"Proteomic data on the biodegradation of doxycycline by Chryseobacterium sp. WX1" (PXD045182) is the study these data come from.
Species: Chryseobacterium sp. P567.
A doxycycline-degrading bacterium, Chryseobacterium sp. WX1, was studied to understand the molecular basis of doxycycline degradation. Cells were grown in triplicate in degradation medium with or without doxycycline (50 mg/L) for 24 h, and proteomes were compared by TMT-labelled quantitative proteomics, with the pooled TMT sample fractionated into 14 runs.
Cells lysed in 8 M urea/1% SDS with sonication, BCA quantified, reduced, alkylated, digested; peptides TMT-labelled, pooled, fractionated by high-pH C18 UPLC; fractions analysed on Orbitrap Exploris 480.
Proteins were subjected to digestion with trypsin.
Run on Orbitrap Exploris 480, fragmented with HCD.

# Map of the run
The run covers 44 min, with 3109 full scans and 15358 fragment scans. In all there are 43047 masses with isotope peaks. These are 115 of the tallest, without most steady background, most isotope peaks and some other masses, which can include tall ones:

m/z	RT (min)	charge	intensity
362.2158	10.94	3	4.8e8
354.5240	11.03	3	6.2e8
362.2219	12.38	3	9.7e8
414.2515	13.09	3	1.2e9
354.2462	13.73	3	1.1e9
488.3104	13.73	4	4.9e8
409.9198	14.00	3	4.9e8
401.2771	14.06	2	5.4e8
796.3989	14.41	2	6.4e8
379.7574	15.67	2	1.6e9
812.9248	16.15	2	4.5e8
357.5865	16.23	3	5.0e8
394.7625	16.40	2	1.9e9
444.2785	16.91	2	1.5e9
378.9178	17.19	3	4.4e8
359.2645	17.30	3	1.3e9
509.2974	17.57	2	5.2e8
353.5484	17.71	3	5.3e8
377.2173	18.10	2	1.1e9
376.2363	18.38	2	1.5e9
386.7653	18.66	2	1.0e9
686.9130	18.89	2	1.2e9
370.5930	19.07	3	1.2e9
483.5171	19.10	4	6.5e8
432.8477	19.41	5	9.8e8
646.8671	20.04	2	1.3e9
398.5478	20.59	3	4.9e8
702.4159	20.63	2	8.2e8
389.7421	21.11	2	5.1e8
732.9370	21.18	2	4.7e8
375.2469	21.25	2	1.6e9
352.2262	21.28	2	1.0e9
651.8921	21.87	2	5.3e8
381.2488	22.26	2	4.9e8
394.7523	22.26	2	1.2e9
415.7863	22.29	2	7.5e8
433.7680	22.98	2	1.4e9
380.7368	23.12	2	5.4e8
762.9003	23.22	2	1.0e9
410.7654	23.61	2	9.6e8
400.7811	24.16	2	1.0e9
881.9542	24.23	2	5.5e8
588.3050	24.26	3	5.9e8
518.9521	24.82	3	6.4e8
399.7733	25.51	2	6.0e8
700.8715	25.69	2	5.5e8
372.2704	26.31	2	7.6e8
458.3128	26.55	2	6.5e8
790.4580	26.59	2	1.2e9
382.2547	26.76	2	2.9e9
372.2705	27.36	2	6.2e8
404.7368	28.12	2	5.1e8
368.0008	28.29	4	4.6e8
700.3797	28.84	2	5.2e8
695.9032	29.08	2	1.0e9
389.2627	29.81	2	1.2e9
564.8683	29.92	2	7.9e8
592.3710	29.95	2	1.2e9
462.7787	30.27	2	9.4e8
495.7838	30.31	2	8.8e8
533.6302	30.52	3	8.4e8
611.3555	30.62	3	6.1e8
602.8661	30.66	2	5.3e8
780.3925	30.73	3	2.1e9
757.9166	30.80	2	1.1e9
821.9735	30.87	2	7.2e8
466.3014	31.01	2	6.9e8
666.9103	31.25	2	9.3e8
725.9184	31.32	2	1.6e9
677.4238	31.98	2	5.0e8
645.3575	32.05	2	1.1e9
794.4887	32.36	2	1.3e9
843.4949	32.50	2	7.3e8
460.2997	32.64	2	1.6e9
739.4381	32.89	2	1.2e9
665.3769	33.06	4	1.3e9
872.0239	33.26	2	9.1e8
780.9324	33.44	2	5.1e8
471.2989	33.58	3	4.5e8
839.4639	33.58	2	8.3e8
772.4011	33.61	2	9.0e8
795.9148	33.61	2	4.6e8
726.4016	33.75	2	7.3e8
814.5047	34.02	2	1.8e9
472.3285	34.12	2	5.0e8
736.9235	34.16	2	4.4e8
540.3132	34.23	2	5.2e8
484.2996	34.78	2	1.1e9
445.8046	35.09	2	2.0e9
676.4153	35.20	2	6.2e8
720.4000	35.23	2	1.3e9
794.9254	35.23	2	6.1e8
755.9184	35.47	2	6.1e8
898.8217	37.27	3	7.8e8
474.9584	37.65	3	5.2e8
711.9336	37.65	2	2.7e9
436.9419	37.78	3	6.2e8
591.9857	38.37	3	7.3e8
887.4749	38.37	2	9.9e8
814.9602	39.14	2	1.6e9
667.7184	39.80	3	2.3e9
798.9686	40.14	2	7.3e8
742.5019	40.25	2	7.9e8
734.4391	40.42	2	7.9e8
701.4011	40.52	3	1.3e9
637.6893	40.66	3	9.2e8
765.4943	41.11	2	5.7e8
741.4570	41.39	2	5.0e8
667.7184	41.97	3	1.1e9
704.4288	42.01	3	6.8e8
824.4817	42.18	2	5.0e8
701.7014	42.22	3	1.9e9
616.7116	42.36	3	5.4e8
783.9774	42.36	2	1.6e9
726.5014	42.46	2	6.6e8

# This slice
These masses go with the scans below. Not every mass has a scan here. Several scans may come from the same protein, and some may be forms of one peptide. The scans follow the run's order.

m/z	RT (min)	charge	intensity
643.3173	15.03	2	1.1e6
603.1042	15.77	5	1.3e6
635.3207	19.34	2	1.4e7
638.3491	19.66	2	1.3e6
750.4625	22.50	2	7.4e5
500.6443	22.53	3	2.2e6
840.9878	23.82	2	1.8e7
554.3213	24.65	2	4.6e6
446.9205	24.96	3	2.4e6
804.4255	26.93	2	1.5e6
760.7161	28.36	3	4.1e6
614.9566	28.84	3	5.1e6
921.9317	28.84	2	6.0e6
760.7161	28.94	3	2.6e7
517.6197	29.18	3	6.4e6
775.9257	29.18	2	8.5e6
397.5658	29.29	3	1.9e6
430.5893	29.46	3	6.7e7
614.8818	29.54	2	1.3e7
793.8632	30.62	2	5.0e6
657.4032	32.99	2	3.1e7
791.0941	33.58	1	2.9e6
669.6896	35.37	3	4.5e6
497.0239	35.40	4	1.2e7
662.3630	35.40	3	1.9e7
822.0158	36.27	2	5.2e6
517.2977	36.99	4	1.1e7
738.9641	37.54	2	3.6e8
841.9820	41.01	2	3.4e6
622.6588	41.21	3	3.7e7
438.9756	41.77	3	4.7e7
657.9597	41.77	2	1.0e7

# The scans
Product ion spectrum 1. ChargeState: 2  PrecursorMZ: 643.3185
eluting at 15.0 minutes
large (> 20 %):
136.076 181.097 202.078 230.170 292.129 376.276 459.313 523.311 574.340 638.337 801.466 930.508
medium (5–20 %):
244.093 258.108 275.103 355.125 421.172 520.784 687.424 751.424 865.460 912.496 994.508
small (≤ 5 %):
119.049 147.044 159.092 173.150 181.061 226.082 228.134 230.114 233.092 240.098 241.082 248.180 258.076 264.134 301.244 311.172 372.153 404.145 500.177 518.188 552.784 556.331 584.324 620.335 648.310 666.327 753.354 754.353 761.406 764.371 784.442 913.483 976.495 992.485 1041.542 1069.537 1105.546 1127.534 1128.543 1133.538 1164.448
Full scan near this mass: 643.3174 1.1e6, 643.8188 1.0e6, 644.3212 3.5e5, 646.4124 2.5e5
Fragment assignments: y1+ (376.276), y2+ (523.311), y3+ (638.337), y4+ (751.424), y5+ (865.460), y6+ (994.508), b2+ (292.129), b3+ (421.172), y2-CH4SO+ (459.313), y3-CH4SO+ (574.340), y4-CH4SO+ (687.424), y5-CH4SO+ (801.466), y6-CH4SO+ (930.508), y6-H2O+ (976.495), y7-NH3+ (1105.546), y7-H2O++ (552.784), b2-NH3+ (275.103), b3-NH3+ (404.145), b4-NH3+ (518.188), a2+ (264.134), int(EN-H2O) (226.082), int(NL) (228.134), int(QE-CO) (230.114), int(QE-H2O) (240.098), int(EN) (244.093), int(QE) (258.108), int(QEN) (372.153), imm. Y (136.076), tag ion (230.170)
Peptide: YQENLDM(ox)K(tmt), probability 0.99

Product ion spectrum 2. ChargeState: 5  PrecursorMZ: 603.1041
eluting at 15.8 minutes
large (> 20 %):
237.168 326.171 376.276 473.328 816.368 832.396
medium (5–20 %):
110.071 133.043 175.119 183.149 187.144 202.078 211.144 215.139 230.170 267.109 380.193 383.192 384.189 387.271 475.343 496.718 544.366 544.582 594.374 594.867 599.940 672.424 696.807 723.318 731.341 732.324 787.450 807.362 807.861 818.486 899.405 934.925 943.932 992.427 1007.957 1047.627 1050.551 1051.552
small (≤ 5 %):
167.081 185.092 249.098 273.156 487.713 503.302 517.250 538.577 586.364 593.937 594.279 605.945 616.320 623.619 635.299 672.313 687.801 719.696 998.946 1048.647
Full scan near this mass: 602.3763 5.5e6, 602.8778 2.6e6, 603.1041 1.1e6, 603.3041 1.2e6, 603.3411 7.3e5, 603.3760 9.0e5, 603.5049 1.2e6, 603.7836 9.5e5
Fragment assignments: y1+ (376.276), y2+ (473.328), y2++ (237.168), y3+ (544.366), y5+ (672.424), y6+ (787.450), b2+ (267.109), b3+ (380.193), b4+ (517.250), b5+ (616.320), b12++ (696.807), b13++ (732.324), b15++ (816.368), b15+++ (544.582), b17+++ (605.945), b18++ (943.932), b19++ (1007.957), b19+++ (672.313), b2-H2O+ (249.098), b8-H2O+ (899.405), b12-H2O++ (687.801), b13-H2O++ (723.318), b15-H2O++ (807.362), b15-NH3++ (807.861), b18-H2O++ (934.925), b19-H2O++ (998.946), int(PS-H2O) (167.081), int(PL-CO) (183.149), int(PS) (185.092), int(PL) (211.144), int(PLD) (326.171), int(PLDG) (383.192), int(PSAQ) (384.189), imm. H (110.071), tag ion (230.170)
Peptide: EHIHVEGDNHSHAPAPSAQPLDGAAPK(tmt), probability 0.99

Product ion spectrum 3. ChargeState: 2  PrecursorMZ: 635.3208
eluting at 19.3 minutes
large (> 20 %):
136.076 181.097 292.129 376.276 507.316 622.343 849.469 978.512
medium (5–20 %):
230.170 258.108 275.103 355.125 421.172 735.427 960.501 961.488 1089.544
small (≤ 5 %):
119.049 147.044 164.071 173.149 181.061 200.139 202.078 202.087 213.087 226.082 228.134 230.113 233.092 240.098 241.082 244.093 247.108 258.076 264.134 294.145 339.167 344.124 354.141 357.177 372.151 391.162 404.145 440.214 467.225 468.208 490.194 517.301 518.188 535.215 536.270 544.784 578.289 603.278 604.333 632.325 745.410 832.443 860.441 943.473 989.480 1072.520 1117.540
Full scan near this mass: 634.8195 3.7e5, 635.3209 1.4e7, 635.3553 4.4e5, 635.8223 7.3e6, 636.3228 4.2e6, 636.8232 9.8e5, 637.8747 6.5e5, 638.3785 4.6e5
Compared with scan 1, the neutral mass is about 16.00 Da lighter. The peaks in common include scan 1's b2+, b3+ and y1+. Moved by the same mass: scan 1's y2+ to 507.316, y3+ to 622.343, y4+ to 735.427, y5+ to 849.469, y6+ to 978.512.
Fragment assignments: y1+ (376.276), y2+ (507.316), y3+ (622.343), y4+ (735.427), y5+ (849.469), y6+ (978.512), b2+ (292.129), b3+ (421.172), b4+ (535.215), y3-H2O+ (604.333), y5-NH3+ (832.443), y6-H2O+ (960.501), y6-NH3+ (961.488), y7-NH3+ (1089.544), y7-H2O++ (544.784), b2-NH3+ (275.103), b3-NH3+ (404.145), b4-NH3+ (518.188), a2+ (264.134), int(NL-CO) (200.139), int(EN-H2O) (226.082), int(NL) (228.134), int(QE-CO) (230.113), int(QE-H2O) (240.098), int(EN) (244.093), int(QE) (258.108), int(ENL-H2O) (339.167), int(QEN-H2O) (354.141), int(ENL) (357.177), int(QEN) (372.151), imm. Y (136.076), tag ion (230.170)
Peptide: YQENLDMK(tmt), probability 0.99

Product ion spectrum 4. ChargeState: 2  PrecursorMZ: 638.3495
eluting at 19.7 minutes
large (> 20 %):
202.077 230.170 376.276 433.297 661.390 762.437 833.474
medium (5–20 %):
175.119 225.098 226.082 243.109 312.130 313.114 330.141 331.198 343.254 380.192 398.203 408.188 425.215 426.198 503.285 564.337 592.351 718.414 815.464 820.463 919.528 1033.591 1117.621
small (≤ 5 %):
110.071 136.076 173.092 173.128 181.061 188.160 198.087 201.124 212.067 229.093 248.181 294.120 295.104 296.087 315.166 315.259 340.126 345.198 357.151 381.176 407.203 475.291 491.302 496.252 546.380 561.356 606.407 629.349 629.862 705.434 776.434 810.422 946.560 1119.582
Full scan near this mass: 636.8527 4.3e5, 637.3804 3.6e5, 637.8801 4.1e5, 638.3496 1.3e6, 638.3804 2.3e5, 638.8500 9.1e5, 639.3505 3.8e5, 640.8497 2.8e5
Fragment assignments: y1+ (376.276), y2+ (433.297), y3+ (564.337), y4+ (661.390), y5+ (762.437), y6+ (833.474), y7+ (946.560), y8+ (1033.591), b2+ (243.109), b3+ (330.141), y6-H2O+ (815.464), b2-H2O+ (225.098), b2-NH3+ (226.082), b3-H2O+ (312.130), b3-NH3+ (313.114), b4-H2O+ (425.215), b4-NH3+ (426.198), b5-H2O+ (496.252), precursor-H2O++ (629.349), int(AT) (173.092), int(SL-CO) (173.128), int(SL) (201.124), int(NSL) (315.166), tag ion (230.170)
Peptide: QNSLATPMGK(tmt), probability 0.99

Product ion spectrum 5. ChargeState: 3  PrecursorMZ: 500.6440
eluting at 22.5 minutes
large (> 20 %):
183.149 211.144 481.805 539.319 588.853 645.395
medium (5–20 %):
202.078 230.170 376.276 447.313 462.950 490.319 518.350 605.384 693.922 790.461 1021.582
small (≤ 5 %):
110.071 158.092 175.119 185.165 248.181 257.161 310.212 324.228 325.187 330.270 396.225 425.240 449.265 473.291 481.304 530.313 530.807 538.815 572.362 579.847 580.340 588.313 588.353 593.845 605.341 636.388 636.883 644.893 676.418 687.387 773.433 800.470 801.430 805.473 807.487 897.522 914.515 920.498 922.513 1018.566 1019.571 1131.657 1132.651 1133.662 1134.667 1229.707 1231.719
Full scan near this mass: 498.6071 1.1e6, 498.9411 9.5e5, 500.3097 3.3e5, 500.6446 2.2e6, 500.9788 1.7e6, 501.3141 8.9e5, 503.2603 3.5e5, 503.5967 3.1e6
Fragment assignments: y1+ (376.276), y2+ (490.319), y3+ (605.341), y4++ (481.805), y5++ (539.319), y6++ (588.853), y7++ (645.395), y8++ (693.922), y8+++ (462.950), b2+ (211.144), b3+ (324.228), y2-NH3+ (473.291), y3-NH3+ (588.313), y5-H2O++ (530.313), y5-NH3++ (530.807), y6-H2O++ (579.847), y6-NH3++ (580.340), y7-H2O++ (636.388), y7-NH3++ (636.883), a2+ (183.149), int(PIV) (310.212), int(PIVD) (425.240), int(VDK(tmt)) (572.362), int(VDK(tmt)D) (687.387), int(PIVDK(tmt)D) (897.522), tag ion (230.170)
Peptide: LPIVDK(tmt)DNK(tmt), probability 0.99

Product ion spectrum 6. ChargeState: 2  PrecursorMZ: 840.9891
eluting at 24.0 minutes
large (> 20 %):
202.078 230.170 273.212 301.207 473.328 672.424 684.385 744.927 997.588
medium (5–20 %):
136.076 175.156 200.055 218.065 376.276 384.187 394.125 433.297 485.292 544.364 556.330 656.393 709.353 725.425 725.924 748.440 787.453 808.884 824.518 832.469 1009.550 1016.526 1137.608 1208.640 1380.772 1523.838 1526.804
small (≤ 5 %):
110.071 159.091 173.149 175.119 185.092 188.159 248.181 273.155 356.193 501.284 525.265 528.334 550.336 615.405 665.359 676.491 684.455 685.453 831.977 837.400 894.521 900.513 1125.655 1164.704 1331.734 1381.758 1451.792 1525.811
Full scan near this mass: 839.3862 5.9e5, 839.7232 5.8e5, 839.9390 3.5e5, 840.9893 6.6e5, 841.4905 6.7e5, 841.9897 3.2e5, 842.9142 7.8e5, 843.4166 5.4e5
Compared with scan 2, the neutral mass is about 1330.52 Da lighter. Recurring here: that scan's y1+, y2+, y3+, y5+ and y6+.
Fragment assignments: y1+ (376.276), y2+ (473.328), y3+ (544.364), y4+ (615.405), y5+ (672.424), y6+ (787.453), y8+ (997.588), y9+ (1125.655), y12+ (1380.772), b1+ (301.207), b3+ (485.292), b4+ (556.330), b5+ (684.385), b7+ (894.521), b8+ (1009.550), b10+ (1137.608), b11+ (1208.640), a1+ (273.212), a4+ (528.334), a5+ (656.393), precursor-H2O++ (831.977), precursor-NH3++ (832.469), int(PS) (185.092), int(PSAQ) (384.187), int(PLDGAA) (525.265), tag ion (230.170)
Peptide: (tmt)-APSAQPLDGAAPK(tmt), probability 0.99

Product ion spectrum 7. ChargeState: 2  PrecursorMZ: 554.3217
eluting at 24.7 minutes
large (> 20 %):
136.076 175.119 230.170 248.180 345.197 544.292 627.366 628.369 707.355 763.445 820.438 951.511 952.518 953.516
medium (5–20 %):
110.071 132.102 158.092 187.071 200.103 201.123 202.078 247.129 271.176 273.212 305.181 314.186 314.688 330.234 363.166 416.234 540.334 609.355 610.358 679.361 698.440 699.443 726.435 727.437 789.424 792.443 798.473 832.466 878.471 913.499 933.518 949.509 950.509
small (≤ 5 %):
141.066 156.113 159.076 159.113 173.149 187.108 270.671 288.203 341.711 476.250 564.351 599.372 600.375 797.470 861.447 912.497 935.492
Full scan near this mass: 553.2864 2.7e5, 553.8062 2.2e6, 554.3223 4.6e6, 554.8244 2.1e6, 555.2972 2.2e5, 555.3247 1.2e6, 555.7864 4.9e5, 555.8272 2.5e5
Fragment assignments: y1+ (175.119), y2+ (288.203), y4+ (564.351), y6+ (763.445), b1+ (345.197), b2+ (416.234), b3+ (544.292), b4+ (707.355), b5+ (820.438), b6+ (933.518), y1-NH3+ (158.092), y2-NH3+ (271.176), a4+ (679.361), a5+ (792.443), int(AQ) (200.103), int(AQY) (363.166), int(AQYI) (476.250), imm. Y (136.076), tag ion (230.170)
Peptide: (tmt)-N(deam)AQYIIR, probability 0.99

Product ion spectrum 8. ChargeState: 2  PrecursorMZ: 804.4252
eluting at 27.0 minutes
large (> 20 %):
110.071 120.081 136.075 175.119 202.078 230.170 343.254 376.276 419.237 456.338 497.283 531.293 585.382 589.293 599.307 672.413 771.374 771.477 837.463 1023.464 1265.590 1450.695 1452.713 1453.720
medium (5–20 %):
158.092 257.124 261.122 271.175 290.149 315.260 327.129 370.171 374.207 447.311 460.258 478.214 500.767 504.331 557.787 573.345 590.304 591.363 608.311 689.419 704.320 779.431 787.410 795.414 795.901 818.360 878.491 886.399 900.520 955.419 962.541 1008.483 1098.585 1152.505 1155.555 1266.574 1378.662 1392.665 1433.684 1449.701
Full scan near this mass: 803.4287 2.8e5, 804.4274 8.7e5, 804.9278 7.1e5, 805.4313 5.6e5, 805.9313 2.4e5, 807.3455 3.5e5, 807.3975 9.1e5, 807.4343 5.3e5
Fragment assignments: y1+ (175.119), y5+ (608.311), y6+ (771.374), y7+ (886.399), y8+ (1023.464), y9+ (1152.505), y10+ (1265.590), b1+ (343.254), b2+ (456.338), b3+ (585.382), b5+ (837.463), b5++ (419.237), b6++ (500.767), b7++ (557.787), y1-NH3+ (158.092), y5-H2O+ (590.304), b8-H2O++ (599.307), a1+ (315.260), precursor-H2O++ (795.414), precursor-NH3++ (795.901), imm. H (110.071), imm. F (120.081), imm. Y (136.075), tag ion (230.170)
Peptide: (tmt)-ILEHDYNTAFR, probability 0.99

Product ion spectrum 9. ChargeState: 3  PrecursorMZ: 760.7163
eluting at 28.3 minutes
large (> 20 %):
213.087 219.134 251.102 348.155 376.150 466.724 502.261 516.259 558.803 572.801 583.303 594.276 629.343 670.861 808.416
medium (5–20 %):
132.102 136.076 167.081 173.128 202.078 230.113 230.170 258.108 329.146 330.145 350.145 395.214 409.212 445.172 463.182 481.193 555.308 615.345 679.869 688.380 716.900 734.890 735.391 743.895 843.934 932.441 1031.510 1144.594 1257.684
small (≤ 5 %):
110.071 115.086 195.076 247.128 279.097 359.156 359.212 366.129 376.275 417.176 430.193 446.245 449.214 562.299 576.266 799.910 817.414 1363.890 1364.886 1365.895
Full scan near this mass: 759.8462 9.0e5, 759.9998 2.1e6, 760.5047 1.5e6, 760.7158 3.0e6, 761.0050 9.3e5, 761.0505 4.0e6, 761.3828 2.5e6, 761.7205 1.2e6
Fragment assignments: y1+ (132.102), y2+ (219.134), y5+ (594.276), b1+ (359.212), b2+ (446.245), b3+ (583.303), b5+ (817.414), b5++ (409.212), b6+ (932.441), b6++ (466.724), b7+ (1031.510), b7++ (516.259), b8+ (1144.594), b8++ (572.801), b9+ (1257.684), b9++ (629.343), b10++ (679.869), b11++ (743.895), b12++ (808.416), b13++ (843.934), y5-H2O+ (576.266), b10-H2O++ (670.861), b11-H2O++ (734.890), b12-NH3++ (799.910), a3+ (555.308), int(PN(deam)) (213.087), int(TQ) (230.113), int(YS) (251.102), int(QE) (258.108), int(N(deam)Y) (279.097), int(QEA) (329.146), int(PHD) (350.145), int(TQE) (359.156), int(N(deam)YS) (366.129), int(PN(deam)Y) (376.150), int(TQEA) (430.193), int(PHDV) (449.214), int(PN(deam)YS) (463.182), int(PHDVI) (562.299), imm. H (110.071), imm. Y (136.076), tag ion (230.170), b11-H2O++ M+1 (735.391)
Peptide: (tmt)-ESHPHDVIITQEAPN(deam)YSL, probability 0.95

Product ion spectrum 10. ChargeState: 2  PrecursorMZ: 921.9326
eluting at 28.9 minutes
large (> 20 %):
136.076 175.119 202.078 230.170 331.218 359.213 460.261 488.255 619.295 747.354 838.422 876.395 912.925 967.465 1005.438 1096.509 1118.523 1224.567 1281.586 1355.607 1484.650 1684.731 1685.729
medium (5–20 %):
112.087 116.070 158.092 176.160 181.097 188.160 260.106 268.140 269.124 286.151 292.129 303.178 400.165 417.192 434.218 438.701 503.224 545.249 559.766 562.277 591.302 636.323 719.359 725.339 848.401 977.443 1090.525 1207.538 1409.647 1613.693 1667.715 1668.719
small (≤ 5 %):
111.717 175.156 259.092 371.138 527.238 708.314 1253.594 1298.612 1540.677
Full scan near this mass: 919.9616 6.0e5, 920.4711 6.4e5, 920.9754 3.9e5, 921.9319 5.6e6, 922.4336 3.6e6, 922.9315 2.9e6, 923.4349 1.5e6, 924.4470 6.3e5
Fragment assignments: y1+ (175.119), y2+ (303.178), y3+ (434.218), y4+ (562.277), y5+ (725.339), y6+ (838.422), y7+ (967.465), y8+ (1096.509), y9+ (1224.567), y10+ (1355.607), y11+ (1484.650), b1+ (359.213), b2+ (488.255), b3+ (619.295), b4+ (747.354), b5+ (876.395), b6+ (1005.438), b7+ (1118.523), b8+ (1281.586), b9+ (1409.647), b10+ (1540.677), y1-NH3+ (158.092), y2-NH3+ (286.151), y3-NH3+ (417.192), y4-NH3+ (545.249), y5-NH3+ (708.314), y9-NH3+ (1207.538), a1+ (331.218), a2+ (460.261), a3+ (591.302), a4+ (719.359), a5+ (848.401), a6+ (977.443), a7+ (1090.525), a8+ (1253.594), precursor-H2O++ (912.925), int(EE) (259.092), int(MQ) (260.106), int(YQ) (292.129), imm. R-NH3 (112.087), imm. Y (136.076), tag ion (230.170)
Peptide: (tmt)-EEMQEEIYQMQR, probability 0.99

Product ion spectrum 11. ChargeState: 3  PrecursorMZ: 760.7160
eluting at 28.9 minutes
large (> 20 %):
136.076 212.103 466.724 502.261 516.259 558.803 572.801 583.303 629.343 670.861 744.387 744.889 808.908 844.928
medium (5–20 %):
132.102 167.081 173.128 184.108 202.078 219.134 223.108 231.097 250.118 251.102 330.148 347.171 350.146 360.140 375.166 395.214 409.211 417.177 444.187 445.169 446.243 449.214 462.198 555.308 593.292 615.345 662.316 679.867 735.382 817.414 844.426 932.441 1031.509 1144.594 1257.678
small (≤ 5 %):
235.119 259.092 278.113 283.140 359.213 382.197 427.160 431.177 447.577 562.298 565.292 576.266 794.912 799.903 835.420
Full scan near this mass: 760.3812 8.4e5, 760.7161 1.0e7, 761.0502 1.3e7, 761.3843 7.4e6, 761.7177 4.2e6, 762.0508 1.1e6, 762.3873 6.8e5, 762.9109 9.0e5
Same precursor as scan 9. A modification may sit on another residue here, which would move the fragments between the two sites. The peaks in common include scan 9's b7++, b8+, b8++, b9+, b9++, b10++, y1+ and y2+.
Fragment assignments: y1+ (132.102), y2+ (219.134), y3+ (382.197), y5+ (593.292), b1+ (359.213), b2+ (446.243), b3+ (583.303), b5+ (817.414), b5++ (409.211), b6+ (932.441), b6++ (466.724), b7+ (1031.509), b7++ (516.259), b8+ (1144.594), b8++ (572.801), b9+ (1257.678), b9++ (629.343), b10++ (679.867), b11++ (744.387), b12++ (808.908), b13++ (844.426), y5-NH3+ (576.266), b3-H2O+ (565.292), b10-H2O++ (670.861), b11-H2O++ (735.382), b12-H2O++ (799.903), b13-H2O++ (835.420), a3+ (555.308), int(PN-CO) (184.108), int(PN) (212.103), int(YS-CO) (223.108), int(TQ(deam)) (231.097), int(HP) (235.119), int(NY-CO) (250.118), int(YS) (251.102), int(Q(deam)E) (259.092), int(NY) (278.113), int(APN) (283.140), int(PHD) (350.146), int(TQ(deam)E) (360.140), int(PNY) (375.166), int(TQ(deam)EA) (431.177), int(PHDV) (449.214), int(PNYS) (462.198), int(PHDVI) (562.298), imm. Y (136.076), b11++ M+1 (744.889), b13++ M+1 (844.928)
Peptide: (tmt)-ESHPHDVIITQ(deam)EAPNYSL, probability 0.99

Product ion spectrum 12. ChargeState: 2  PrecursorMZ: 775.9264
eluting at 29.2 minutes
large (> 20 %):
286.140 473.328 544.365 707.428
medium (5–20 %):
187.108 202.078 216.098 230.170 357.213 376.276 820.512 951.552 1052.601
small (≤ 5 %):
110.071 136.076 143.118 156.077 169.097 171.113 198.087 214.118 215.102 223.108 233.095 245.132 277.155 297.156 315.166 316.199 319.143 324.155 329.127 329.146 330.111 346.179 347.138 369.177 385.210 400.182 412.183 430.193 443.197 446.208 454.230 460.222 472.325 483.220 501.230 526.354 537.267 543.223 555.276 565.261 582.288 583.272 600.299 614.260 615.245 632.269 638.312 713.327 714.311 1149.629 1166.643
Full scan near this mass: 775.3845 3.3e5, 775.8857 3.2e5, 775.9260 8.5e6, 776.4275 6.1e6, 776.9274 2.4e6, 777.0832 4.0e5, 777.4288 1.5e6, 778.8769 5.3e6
Fragment assignments: y1+ (376.276), y2+ (473.328), y3+ (544.365), y4+ (707.428), y5+ (820.512), y6+ (951.552), y7+ (1052.601), y8+ (1166.643), b2+ (171.113), b3+ (286.140), b4+ (385.210), b6+ (600.299), y3-H2O+ (526.354), b6-H2O+ (582.288), b6-NH3+ (583.272), b7-H2O+ (713.327), b7-NH3+ (714.311), a2+ (143.118), a4+ (357.213), int(AP) (169.097), int(DV-CO) (187.108), int(NT-H2O) (198.087), int(VN) (214.118), int(DV) (215.102), int(NT) (216.098), int(TM) (233.095), int(MI) (245.132), int(IY) (277.155), int(VNT-H2O) (297.156), int(VNT) (315.166), int(NTM-H2O) (329.127), int(DVN) (329.146), int(TMI) (346.179), int(NTM) (347.138), int(ADVN) (400.182), int(DVNT) (430.193), int(VNTM) (446.208), int(NTMI) (460.222), imm. Y (136.076), tag ion (230.170)
Peptide: VADVNTMIYAPK(tmt), probability 0.99

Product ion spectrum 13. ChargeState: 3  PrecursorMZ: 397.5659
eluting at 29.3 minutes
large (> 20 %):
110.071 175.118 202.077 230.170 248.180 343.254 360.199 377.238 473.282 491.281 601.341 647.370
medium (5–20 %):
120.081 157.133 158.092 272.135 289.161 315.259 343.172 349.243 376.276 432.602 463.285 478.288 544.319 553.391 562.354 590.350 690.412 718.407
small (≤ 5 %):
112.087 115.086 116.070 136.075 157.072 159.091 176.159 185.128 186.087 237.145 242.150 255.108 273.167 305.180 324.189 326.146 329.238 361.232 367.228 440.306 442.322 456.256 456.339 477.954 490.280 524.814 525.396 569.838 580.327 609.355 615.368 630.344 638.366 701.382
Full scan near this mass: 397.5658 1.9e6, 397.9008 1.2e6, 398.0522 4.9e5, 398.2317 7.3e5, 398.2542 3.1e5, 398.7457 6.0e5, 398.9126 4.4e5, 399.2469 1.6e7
Fragment assignments: y1+ (175.118), y2+ (289.161), y3+ (360.199), y4+ (473.282), y4++ (237.145), y5+ (544.319), y6+ (601.341), b1+ (377.238), b2+ (491.281), b3+ (590.350), b4+ (647.370), b5+ (718.407), y1-NH3+ (158.092), y2-NH3+ (272.135), y3-NH3+ (343.172), y4-NH3+ (456.256), b4-NH3+ (630.344), b5-NH3+ (701.382), a1+ (349.243), a2+ (463.285), a3+ (562.354), a5+ (690.412), int(AI-CO) (157.133), int(AI) (185.128), int(AN) (186.087), int(GAI) (242.150), imm. R-NH3 (112.087), imm. F (120.081), tag ion (230.170)
Peptide: (tmt)-FNVGAIANR, probability 0.99

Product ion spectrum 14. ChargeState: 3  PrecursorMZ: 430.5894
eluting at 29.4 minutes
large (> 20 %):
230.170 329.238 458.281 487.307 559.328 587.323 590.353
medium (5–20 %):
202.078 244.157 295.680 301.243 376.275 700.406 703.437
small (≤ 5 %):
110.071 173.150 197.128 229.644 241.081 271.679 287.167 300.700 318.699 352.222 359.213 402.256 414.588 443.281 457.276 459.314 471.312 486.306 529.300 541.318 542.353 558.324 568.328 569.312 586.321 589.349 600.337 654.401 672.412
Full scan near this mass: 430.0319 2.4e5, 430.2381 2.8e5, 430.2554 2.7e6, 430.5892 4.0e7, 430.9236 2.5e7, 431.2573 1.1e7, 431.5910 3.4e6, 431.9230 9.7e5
Fragment assignments: y1+ (376.275), y2+ (459.314), y3+ (590.353), y3++ (295.680), y4+ (703.437), y4++ (352.222), b1+ (329.238), b2+ (458.281), b3+ (587.323), b4+ (700.406), y3-NH3++ (287.167), b3-H2O+ (569.312), a1+ (301.243), a3+ (559.328), a4+ (672.412), tag ion (230.170)
Peptide: (tmt)-VEEIMT(-h2o)K(tmt), probability 0.85 / something else, probability 0.15

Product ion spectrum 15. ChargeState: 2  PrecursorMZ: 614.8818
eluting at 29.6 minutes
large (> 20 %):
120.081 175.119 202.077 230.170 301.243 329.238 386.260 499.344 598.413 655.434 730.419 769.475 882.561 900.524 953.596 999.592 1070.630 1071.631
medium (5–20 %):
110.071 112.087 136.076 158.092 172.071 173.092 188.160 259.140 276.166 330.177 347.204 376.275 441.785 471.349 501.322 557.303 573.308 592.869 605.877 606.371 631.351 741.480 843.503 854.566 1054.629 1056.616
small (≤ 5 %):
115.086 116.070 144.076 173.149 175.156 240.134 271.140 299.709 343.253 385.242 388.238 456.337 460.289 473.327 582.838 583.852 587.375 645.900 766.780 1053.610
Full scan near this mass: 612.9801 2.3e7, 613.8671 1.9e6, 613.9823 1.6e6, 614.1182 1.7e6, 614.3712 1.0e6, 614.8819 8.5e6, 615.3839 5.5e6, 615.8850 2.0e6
Fragment assignments: y1+ (175.119), y2+ (276.166), y3+ (347.204), y4+ (460.289), y6+ (631.351), y7+ (730.419), y8+ (843.503), y9+ (900.524), b1+ (329.238), b2+ (386.260), b3+ (499.344), b4+ (598.413), b5+ (655.434), b6+ (769.475), b7+ (882.561), b8+ (953.596), y1-NH3+ (158.092), y2-NH3+ (259.140), y3-NH3+ (330.177), y5-NH3+ (557.303), a1+ (301.243), a3+ (471.349), a6+ (741.480), a7+ (854.566), precursor-H2O++ (605.877), precursor-NH3++ (606.371), int(GN-CO) (144.076), int(GN) (172.071), int(AT) (173.092), int(VGN) (271.140), imm. R-NH3 (112.087), tag ion (230.170)
Peptide: (tmt)-VGIVGNLATR, probability 0.99

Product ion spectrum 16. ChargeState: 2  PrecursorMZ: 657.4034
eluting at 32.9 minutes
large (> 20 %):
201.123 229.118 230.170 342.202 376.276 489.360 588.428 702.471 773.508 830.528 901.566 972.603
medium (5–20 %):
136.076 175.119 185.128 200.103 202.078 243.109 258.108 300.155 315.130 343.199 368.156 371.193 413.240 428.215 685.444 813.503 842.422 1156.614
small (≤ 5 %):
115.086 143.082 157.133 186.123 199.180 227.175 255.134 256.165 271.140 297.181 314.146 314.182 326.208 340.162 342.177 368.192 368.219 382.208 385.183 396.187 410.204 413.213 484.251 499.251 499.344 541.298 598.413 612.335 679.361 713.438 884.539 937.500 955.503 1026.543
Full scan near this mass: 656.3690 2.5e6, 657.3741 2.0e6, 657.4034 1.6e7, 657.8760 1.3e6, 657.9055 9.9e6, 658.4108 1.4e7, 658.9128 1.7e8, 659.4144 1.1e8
Fragment assignments: y1+ (376.276), y2+ (489.360), y3+ (588.428), y4+ (702.471), y5+ (773.508), y6+ (830.528), y7+ (901.566), y8+ (972.603), b2+ (229.118), b3+ (342.202), b4+ (413.240), b6+ (541.298), b7+ (612.335), y4-NH3+ (685.444), y6-NH3+ (813.503), y7-NH3+ (884.539), a2+ (201.123), int(AA-CO) (115.086), int(AA) (143.082), int(IA-CO) (157.133), int(IA) (185.128), int(LI-CO) (199.180), int(AAG) (200.103), int(LI) (227.175), int(GAN) (243.109), int(IAA) (256.165), int(AAGA) (271.140), int(AGAN) (314.146), int(GANV) (342.177), tag ion (230.170)
Peptide: DLIAAGANVLK(tmt), probability 0.99

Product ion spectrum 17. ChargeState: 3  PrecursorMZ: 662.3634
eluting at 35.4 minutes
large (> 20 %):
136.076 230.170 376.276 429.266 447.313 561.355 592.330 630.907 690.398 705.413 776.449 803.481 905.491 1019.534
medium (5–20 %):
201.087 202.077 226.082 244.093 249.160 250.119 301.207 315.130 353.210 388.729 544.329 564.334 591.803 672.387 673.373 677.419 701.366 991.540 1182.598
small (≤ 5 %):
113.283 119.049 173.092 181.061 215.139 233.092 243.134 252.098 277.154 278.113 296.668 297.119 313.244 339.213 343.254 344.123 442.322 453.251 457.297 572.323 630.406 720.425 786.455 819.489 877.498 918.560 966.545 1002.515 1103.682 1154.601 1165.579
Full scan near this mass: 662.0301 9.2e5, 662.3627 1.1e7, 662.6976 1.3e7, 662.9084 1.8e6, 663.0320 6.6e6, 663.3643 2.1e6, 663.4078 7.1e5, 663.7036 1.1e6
Fragment assignments: y1+ (376.276), y2+ (447.313), y3+ (561.355), y4+ (690.398), y5+ (803.481), y6+ (966.545), b1+ (301.207), b2+ (429.266), b3+ (592.330), b4+ (705.413), b5+ (776.449), b6+ (905.491), b7+ (1019.534), b8+ (1182.598), y3-NH3+ (544.329), y4-H2O+ (672.387), y4-NH3+ (673.373), y5-NH3+ (786.455), b7-NH3+ (1002.515), b8-NH3+ (1165.579), a3+ (564.334), a4+ (677.419), a6+ (877.498), a7+ (991.540), a8+ (1154.601), int(AE-CO) (173.092), int(AE) (201.087), int(LE-CO) (215.139), int(EN-H2O) (226.082), int(LE) (243.134), int(EN) (244.093), int(YI-CO) (249.160), int(NY-CO) (250.119), int(YI) (277.154), int(NY) (278.113), int(AEN-H2O) (297.119), int(AEN) (315.130), imm. Y (136.076), tag ion (230.170)
Peptide: (tmt)-AQYIAENYLENAK(tmt), probability 0.99

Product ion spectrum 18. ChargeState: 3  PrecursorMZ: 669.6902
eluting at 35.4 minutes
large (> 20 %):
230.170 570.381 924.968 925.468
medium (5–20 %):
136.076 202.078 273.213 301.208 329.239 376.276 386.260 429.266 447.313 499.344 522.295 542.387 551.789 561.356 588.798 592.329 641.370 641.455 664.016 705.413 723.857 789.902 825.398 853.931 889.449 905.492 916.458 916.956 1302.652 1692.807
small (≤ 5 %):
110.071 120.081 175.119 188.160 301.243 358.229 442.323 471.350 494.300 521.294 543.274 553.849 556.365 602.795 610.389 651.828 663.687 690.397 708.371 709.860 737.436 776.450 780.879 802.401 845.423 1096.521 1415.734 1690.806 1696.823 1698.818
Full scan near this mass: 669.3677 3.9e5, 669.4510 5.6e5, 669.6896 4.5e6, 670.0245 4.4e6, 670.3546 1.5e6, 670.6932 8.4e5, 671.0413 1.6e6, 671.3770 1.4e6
Fragment assignments: no ion series assigned
Peptide: unknown

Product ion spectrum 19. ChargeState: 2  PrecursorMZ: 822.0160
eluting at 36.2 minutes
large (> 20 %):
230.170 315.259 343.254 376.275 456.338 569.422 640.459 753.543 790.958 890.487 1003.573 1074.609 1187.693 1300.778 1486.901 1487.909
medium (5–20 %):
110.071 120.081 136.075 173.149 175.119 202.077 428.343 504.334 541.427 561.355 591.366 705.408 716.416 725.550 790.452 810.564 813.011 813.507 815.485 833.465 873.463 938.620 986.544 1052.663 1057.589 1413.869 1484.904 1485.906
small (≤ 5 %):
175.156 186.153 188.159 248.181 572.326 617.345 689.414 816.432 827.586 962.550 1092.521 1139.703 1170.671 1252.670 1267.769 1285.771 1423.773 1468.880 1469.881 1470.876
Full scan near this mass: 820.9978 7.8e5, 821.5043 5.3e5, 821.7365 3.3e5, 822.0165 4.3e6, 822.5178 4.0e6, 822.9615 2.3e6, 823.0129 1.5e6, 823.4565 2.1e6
Fragment assignments: y1+ (376.275), y2+ (504.334), y3+ (591.366), y4+ (705.408), y5+ (833.465), y6+ (890.487), y7+ (1003.573), y8+ (1074.609), y9+ (1187.693), y10+ (1300.778), b1+ (343.254), b2+ (456.338), b3+ (569.422), b4+ (640.459), b5+ (753.543), b6+ (810.564), b7+ (938.620), b8+ (1052.663), b9+ (1139.703), y6-NH3+ (873.463), y7-NH3+ (986.544), y8-NH3+ (1057.589), y9-NH3+ (1170.671), a1+ (315.259), a2+ (428.343), a3+ (541.427), a5+ (725.550), precursor-H2O++ (813.011), precursor-NH3++ (813.507), tag ion (230.170)
Peptide: (tmt)-LIIAIGQNSQK(tmt), probability 0.99

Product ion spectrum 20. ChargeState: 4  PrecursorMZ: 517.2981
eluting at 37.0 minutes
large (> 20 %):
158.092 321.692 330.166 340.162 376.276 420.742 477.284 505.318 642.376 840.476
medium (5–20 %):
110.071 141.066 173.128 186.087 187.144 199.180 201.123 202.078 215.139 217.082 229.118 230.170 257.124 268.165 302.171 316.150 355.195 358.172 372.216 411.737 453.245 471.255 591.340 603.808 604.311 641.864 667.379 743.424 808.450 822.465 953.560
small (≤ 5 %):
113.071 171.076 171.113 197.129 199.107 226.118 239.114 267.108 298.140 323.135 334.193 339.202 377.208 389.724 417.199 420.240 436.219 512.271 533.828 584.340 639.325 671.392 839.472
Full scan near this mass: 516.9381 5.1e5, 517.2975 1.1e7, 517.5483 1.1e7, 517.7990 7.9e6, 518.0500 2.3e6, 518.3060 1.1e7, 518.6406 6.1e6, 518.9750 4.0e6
Fragment assignments: y1+ (376.276), y2+ (505.318), y3+ (642.376), y3++ (321.692), y4+ (743.424), y4++ (372.216), y5+ (840.476), y5++ (420.742), y6+ (953.560), y6++ (477.284), y7++ (533.828), y8++ (591.340), y9++ (641.864), b2+ (186.087), b3+ (257.124), b4+ (358.172), b5+ (471.255), b6+ (584.340), y5-H2O+ (822.465), y5-H2O++ (411.737), b3-H2O+ (239.114), b4-H2O+ (340.162), b5-H2O+ (453.245), b7-H2O+ (667.379), a2+ (158.092), int(PT-CO) (171.113), int(TV-CO) (173.128), int(TI-CO) (187.144), int(TI-H2O) (197.129), int(PT) (199.107), int(TV) (201.123), int(TI) (215.139), int(TD) (217.082), int(DI) (229.118), int(HE) (267.108), int(VTD-H2O) (298.140), int(TVT) (302.171), int(VTD) (316.150), int(TDI) (330.166), int(TVTD) (417.199), imm. H (110.071), tag ion (230.170)
Peptide: NAATILTVTDIIPTHEK(tmt), probability 0.99

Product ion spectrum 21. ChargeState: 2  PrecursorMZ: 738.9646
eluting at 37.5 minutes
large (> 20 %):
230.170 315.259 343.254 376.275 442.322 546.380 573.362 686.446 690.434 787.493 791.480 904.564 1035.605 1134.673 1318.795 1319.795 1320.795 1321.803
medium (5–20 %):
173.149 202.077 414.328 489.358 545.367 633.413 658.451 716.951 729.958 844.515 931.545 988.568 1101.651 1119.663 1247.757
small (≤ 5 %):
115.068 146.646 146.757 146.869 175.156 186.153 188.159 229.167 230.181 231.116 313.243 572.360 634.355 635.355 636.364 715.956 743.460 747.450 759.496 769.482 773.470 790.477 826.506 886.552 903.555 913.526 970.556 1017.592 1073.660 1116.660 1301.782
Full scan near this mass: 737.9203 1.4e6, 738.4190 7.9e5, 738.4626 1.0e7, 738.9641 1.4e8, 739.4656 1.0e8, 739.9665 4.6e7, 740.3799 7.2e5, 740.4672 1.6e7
Fragment assignments: y1+ (376.275), y2+ (489.358), y3+ (546.380), y4+ (633.413), y5+ (690.434), y6+ (791.480), y7+ (904.564), y8+ (1035.605), y9+ (1134.673), b1+ (343.254), b2+ (442.322), b3+ (573.362), b4+ (686.446), b5+ (787.493), b6+ (844.515), b7+ (931.545), b8+ (988.568), b9+ (1101.651), y6-H2O+ (773.470), y7-H2O+ (886.552), y8-H2O+ (1017.592), y9-H2O+ (1116.660), b5-H2O+ (769.482), b6-H2O+ (826.506), b8-H2O+ (970.556), a1+ (315.259), a2+ (414.328), a3+ (545.367), a4+ (658.451), a5+ (759.496), a7+ (903.555), a9+ (1073.660), precursor-H2O++ (729.958), int(VM) (231.116), tag ion (230.170)
Peptide: (tmt)-LVMITGSGLK(tmt), probability 0.99

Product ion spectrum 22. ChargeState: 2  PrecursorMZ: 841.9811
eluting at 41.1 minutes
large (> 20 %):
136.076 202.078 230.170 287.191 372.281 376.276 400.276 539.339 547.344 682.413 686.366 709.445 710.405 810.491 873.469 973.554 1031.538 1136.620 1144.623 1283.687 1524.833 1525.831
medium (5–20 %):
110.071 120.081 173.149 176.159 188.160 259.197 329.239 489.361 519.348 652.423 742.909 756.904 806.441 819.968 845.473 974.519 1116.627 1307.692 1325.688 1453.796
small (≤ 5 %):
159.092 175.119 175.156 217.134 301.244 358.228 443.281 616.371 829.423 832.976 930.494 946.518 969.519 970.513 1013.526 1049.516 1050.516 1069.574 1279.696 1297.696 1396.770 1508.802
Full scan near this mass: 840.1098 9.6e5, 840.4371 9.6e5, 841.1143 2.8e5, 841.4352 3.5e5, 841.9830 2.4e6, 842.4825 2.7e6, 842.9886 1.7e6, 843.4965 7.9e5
Fragment assignments: y1+ (376.276), y2+ (539.339), y3+ (652.423), y4+ (709.445), y5+ (810.491), y6+ (973.554), y7+ (1136.620), y8+ (1283.687), y9+ (1396.770), b1+ (287.191), b2+ (400.276), b3+ (547.344), b4+ (710.405), b5+ (873.469), b6+ (974.519), b7+ (1031.538), b8+ (1144.623), b9+ (1307.692), b7-H2O+ (1013.526), a1+ (259.197), a2+ (372.281), a3+ (519.348), a4+ (682.413), a5+ (845.473), a6+ (946.518), a8+ (1116.627), a9+ (1279.696), precursor-H2O++ (832.976), imm. F (120.081), imm. Y (136.076), tag ion (230.170)
Peptide: (tmt)-GIFYYTGLYK(tmt), probability 0.99

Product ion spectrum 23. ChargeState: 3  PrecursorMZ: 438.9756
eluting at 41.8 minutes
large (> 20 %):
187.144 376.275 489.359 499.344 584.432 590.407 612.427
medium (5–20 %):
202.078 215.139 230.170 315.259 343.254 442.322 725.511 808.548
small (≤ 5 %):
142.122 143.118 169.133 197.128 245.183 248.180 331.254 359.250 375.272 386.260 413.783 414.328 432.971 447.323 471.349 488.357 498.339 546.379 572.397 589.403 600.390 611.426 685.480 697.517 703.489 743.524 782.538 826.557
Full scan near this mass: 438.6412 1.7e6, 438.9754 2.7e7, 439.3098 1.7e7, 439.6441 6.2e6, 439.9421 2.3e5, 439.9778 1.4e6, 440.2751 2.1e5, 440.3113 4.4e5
Fragment assignments: y1+ (376.275), y2+ (489.359), y2++ (245.183), y3+ (590.407), y4+ (703.489), b1+ (343.254), b2+ (442.322), b3+ (499.344), b4+ (612.427), b5+ (725.511), b6+ (826.557), y1-NH3+ (359.250), y3-H2O+ (572.397), y4-H2O+ (685.480), b6-H2O+ (808.548), a1+ (315.259), a2+ (414.328), a3+ (471.349), a4+ (584.432), a5+ (697.517), precursor-H2O+++ (432.971), int(IT-CO) (187.144), int(IT-H2O) (197.128), int(IT) (215.139), tag ion (230.170)
Peptide: (tmt)-LVGLITIK(tmt), probability 0.99

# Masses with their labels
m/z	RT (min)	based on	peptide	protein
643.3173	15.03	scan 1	YQENLDM(ox)K(tmt)	guaB
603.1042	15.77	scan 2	EHIHVEGDNHSHAPAPSAQPLDGAAPK(tmt)	Cytochrome C biogenesis protein CcsB (A0A411DTT0)
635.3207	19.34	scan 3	YQENLDMK(tmt)	guaB
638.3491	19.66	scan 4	QNSLATPMGK(tmt)	Cytochrome C biogenesis protein CcsB (A0A411DTT0)
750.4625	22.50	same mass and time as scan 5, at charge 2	LPIVDK(tmt)DNK(tmt)	guaB
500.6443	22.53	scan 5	LPIVDK(tmt)DNK(tmt)	guaB
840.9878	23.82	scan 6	(tmt)-APSAQPLDGAAPK(tmt)	Cytochrome C biogenesis protein CcsB (A0A411DTT0)
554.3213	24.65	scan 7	(tmt)-N(deam)AQYIIR	coaD
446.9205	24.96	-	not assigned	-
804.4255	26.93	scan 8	(tmt)-ILEHDYNTAFR	Cytochrome C biogenesis protein CcsB (A0A411DTT0)
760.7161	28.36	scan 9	(tmt)-ESHPHDVIITQEAPN(deam)YSL	guaB
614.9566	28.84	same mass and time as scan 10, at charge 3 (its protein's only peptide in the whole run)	(tmt)-EEMQEEIYQMQR	Transcription elongation factor, GreA/GreB family (A0AAD0YVT1) (rests on one peptide)
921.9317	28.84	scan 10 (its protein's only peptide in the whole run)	(tmt)-EEMQEEIYQMQR	Transcription elongation factor, GreA/GreB family (A0AAD0YVT1) (rests on one peptide)
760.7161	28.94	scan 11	(tmt)-ESHPHDVIITQ(deam)EAPNYSL	guaB
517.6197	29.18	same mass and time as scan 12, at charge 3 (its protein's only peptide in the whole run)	VADVNTMIYAPK(tmt)	rplW (rests on one peptide)
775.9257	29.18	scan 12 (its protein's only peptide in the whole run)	VADVNTMIYAPK(tmt)	rplW (rests on one peptide)
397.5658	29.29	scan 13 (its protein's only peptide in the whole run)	(tmt)-FNVGAIANR	Rhomboid family intramembrane serine protease (A0A411DMI0) (rests on one peptide)
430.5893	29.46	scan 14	(tmt)-VEEIMT(-h2o)K(tmt)	guaB
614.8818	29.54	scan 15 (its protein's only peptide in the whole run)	(tmt)-VGIVGNLATR	MFS transporter (A0A1Z3W8J1) (rests on one peptide)
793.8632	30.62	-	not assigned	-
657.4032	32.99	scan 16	DLIAAGANVLK(tmt)	guaB
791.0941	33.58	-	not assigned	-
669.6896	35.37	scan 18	not assigned	-
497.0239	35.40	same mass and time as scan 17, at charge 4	(tmt)-AQYIAENYLENAK(tmt)	deoD
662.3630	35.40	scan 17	(tmt)-AQYIAENYLENAK(tmt)	deoD
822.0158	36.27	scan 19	(tmt)-LIIAIGQNSQK(tmt)	coaD
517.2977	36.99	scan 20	NAATILTVTDIIPTHEK(tmt)	deoD
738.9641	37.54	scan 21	(tmt)-LVMITGSGLK(tmt)	guaB
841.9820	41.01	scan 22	(tmt)-GIFYYTGLYK(tmt)	deoD
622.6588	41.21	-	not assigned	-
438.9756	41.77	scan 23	(tmt)-LVGLITIK(tmt)	guaB
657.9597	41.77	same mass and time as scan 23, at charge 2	(tmt)-LVGLITIK(tmt)	guaB

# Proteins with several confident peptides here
- Scans 1, 3, 5, 9, 11, 14, 16, 21 and 23: 7 peptides of Inosine-5'-monophosphate dehydrogenase (guaB, A0A411DHV2, Chryseobacterium indologenes). These scans cover residues 144-158, 185-201, 288-298 and 459-486 of its 486 residues.
- Scans 2, 4, 6 and 8: 4 peptides of Cytochrome C biogenesis protein CcsB (EU348_22100, A0A411DTT0, Chryseobacterium indologenes). These scans cover residues 492-528 and 652-662 of its 1089 residues.
- Scans 7 and 19: 2 peptides of Phosphopantetheine adenylyltransferase (coaD, A0A1Z3W805, Chryseobacterium indologenes). These scans cover residues 31-41 and 81-87 of its 154 residues.
- Scans 17, 20 and 22: 3 peptides of Uridine phosphorylase (deoD, A0A411DPN0, Chryseobacterium indologenes). These scans cover residues 25-37, 44-53 and 195-211 of its 236 residues.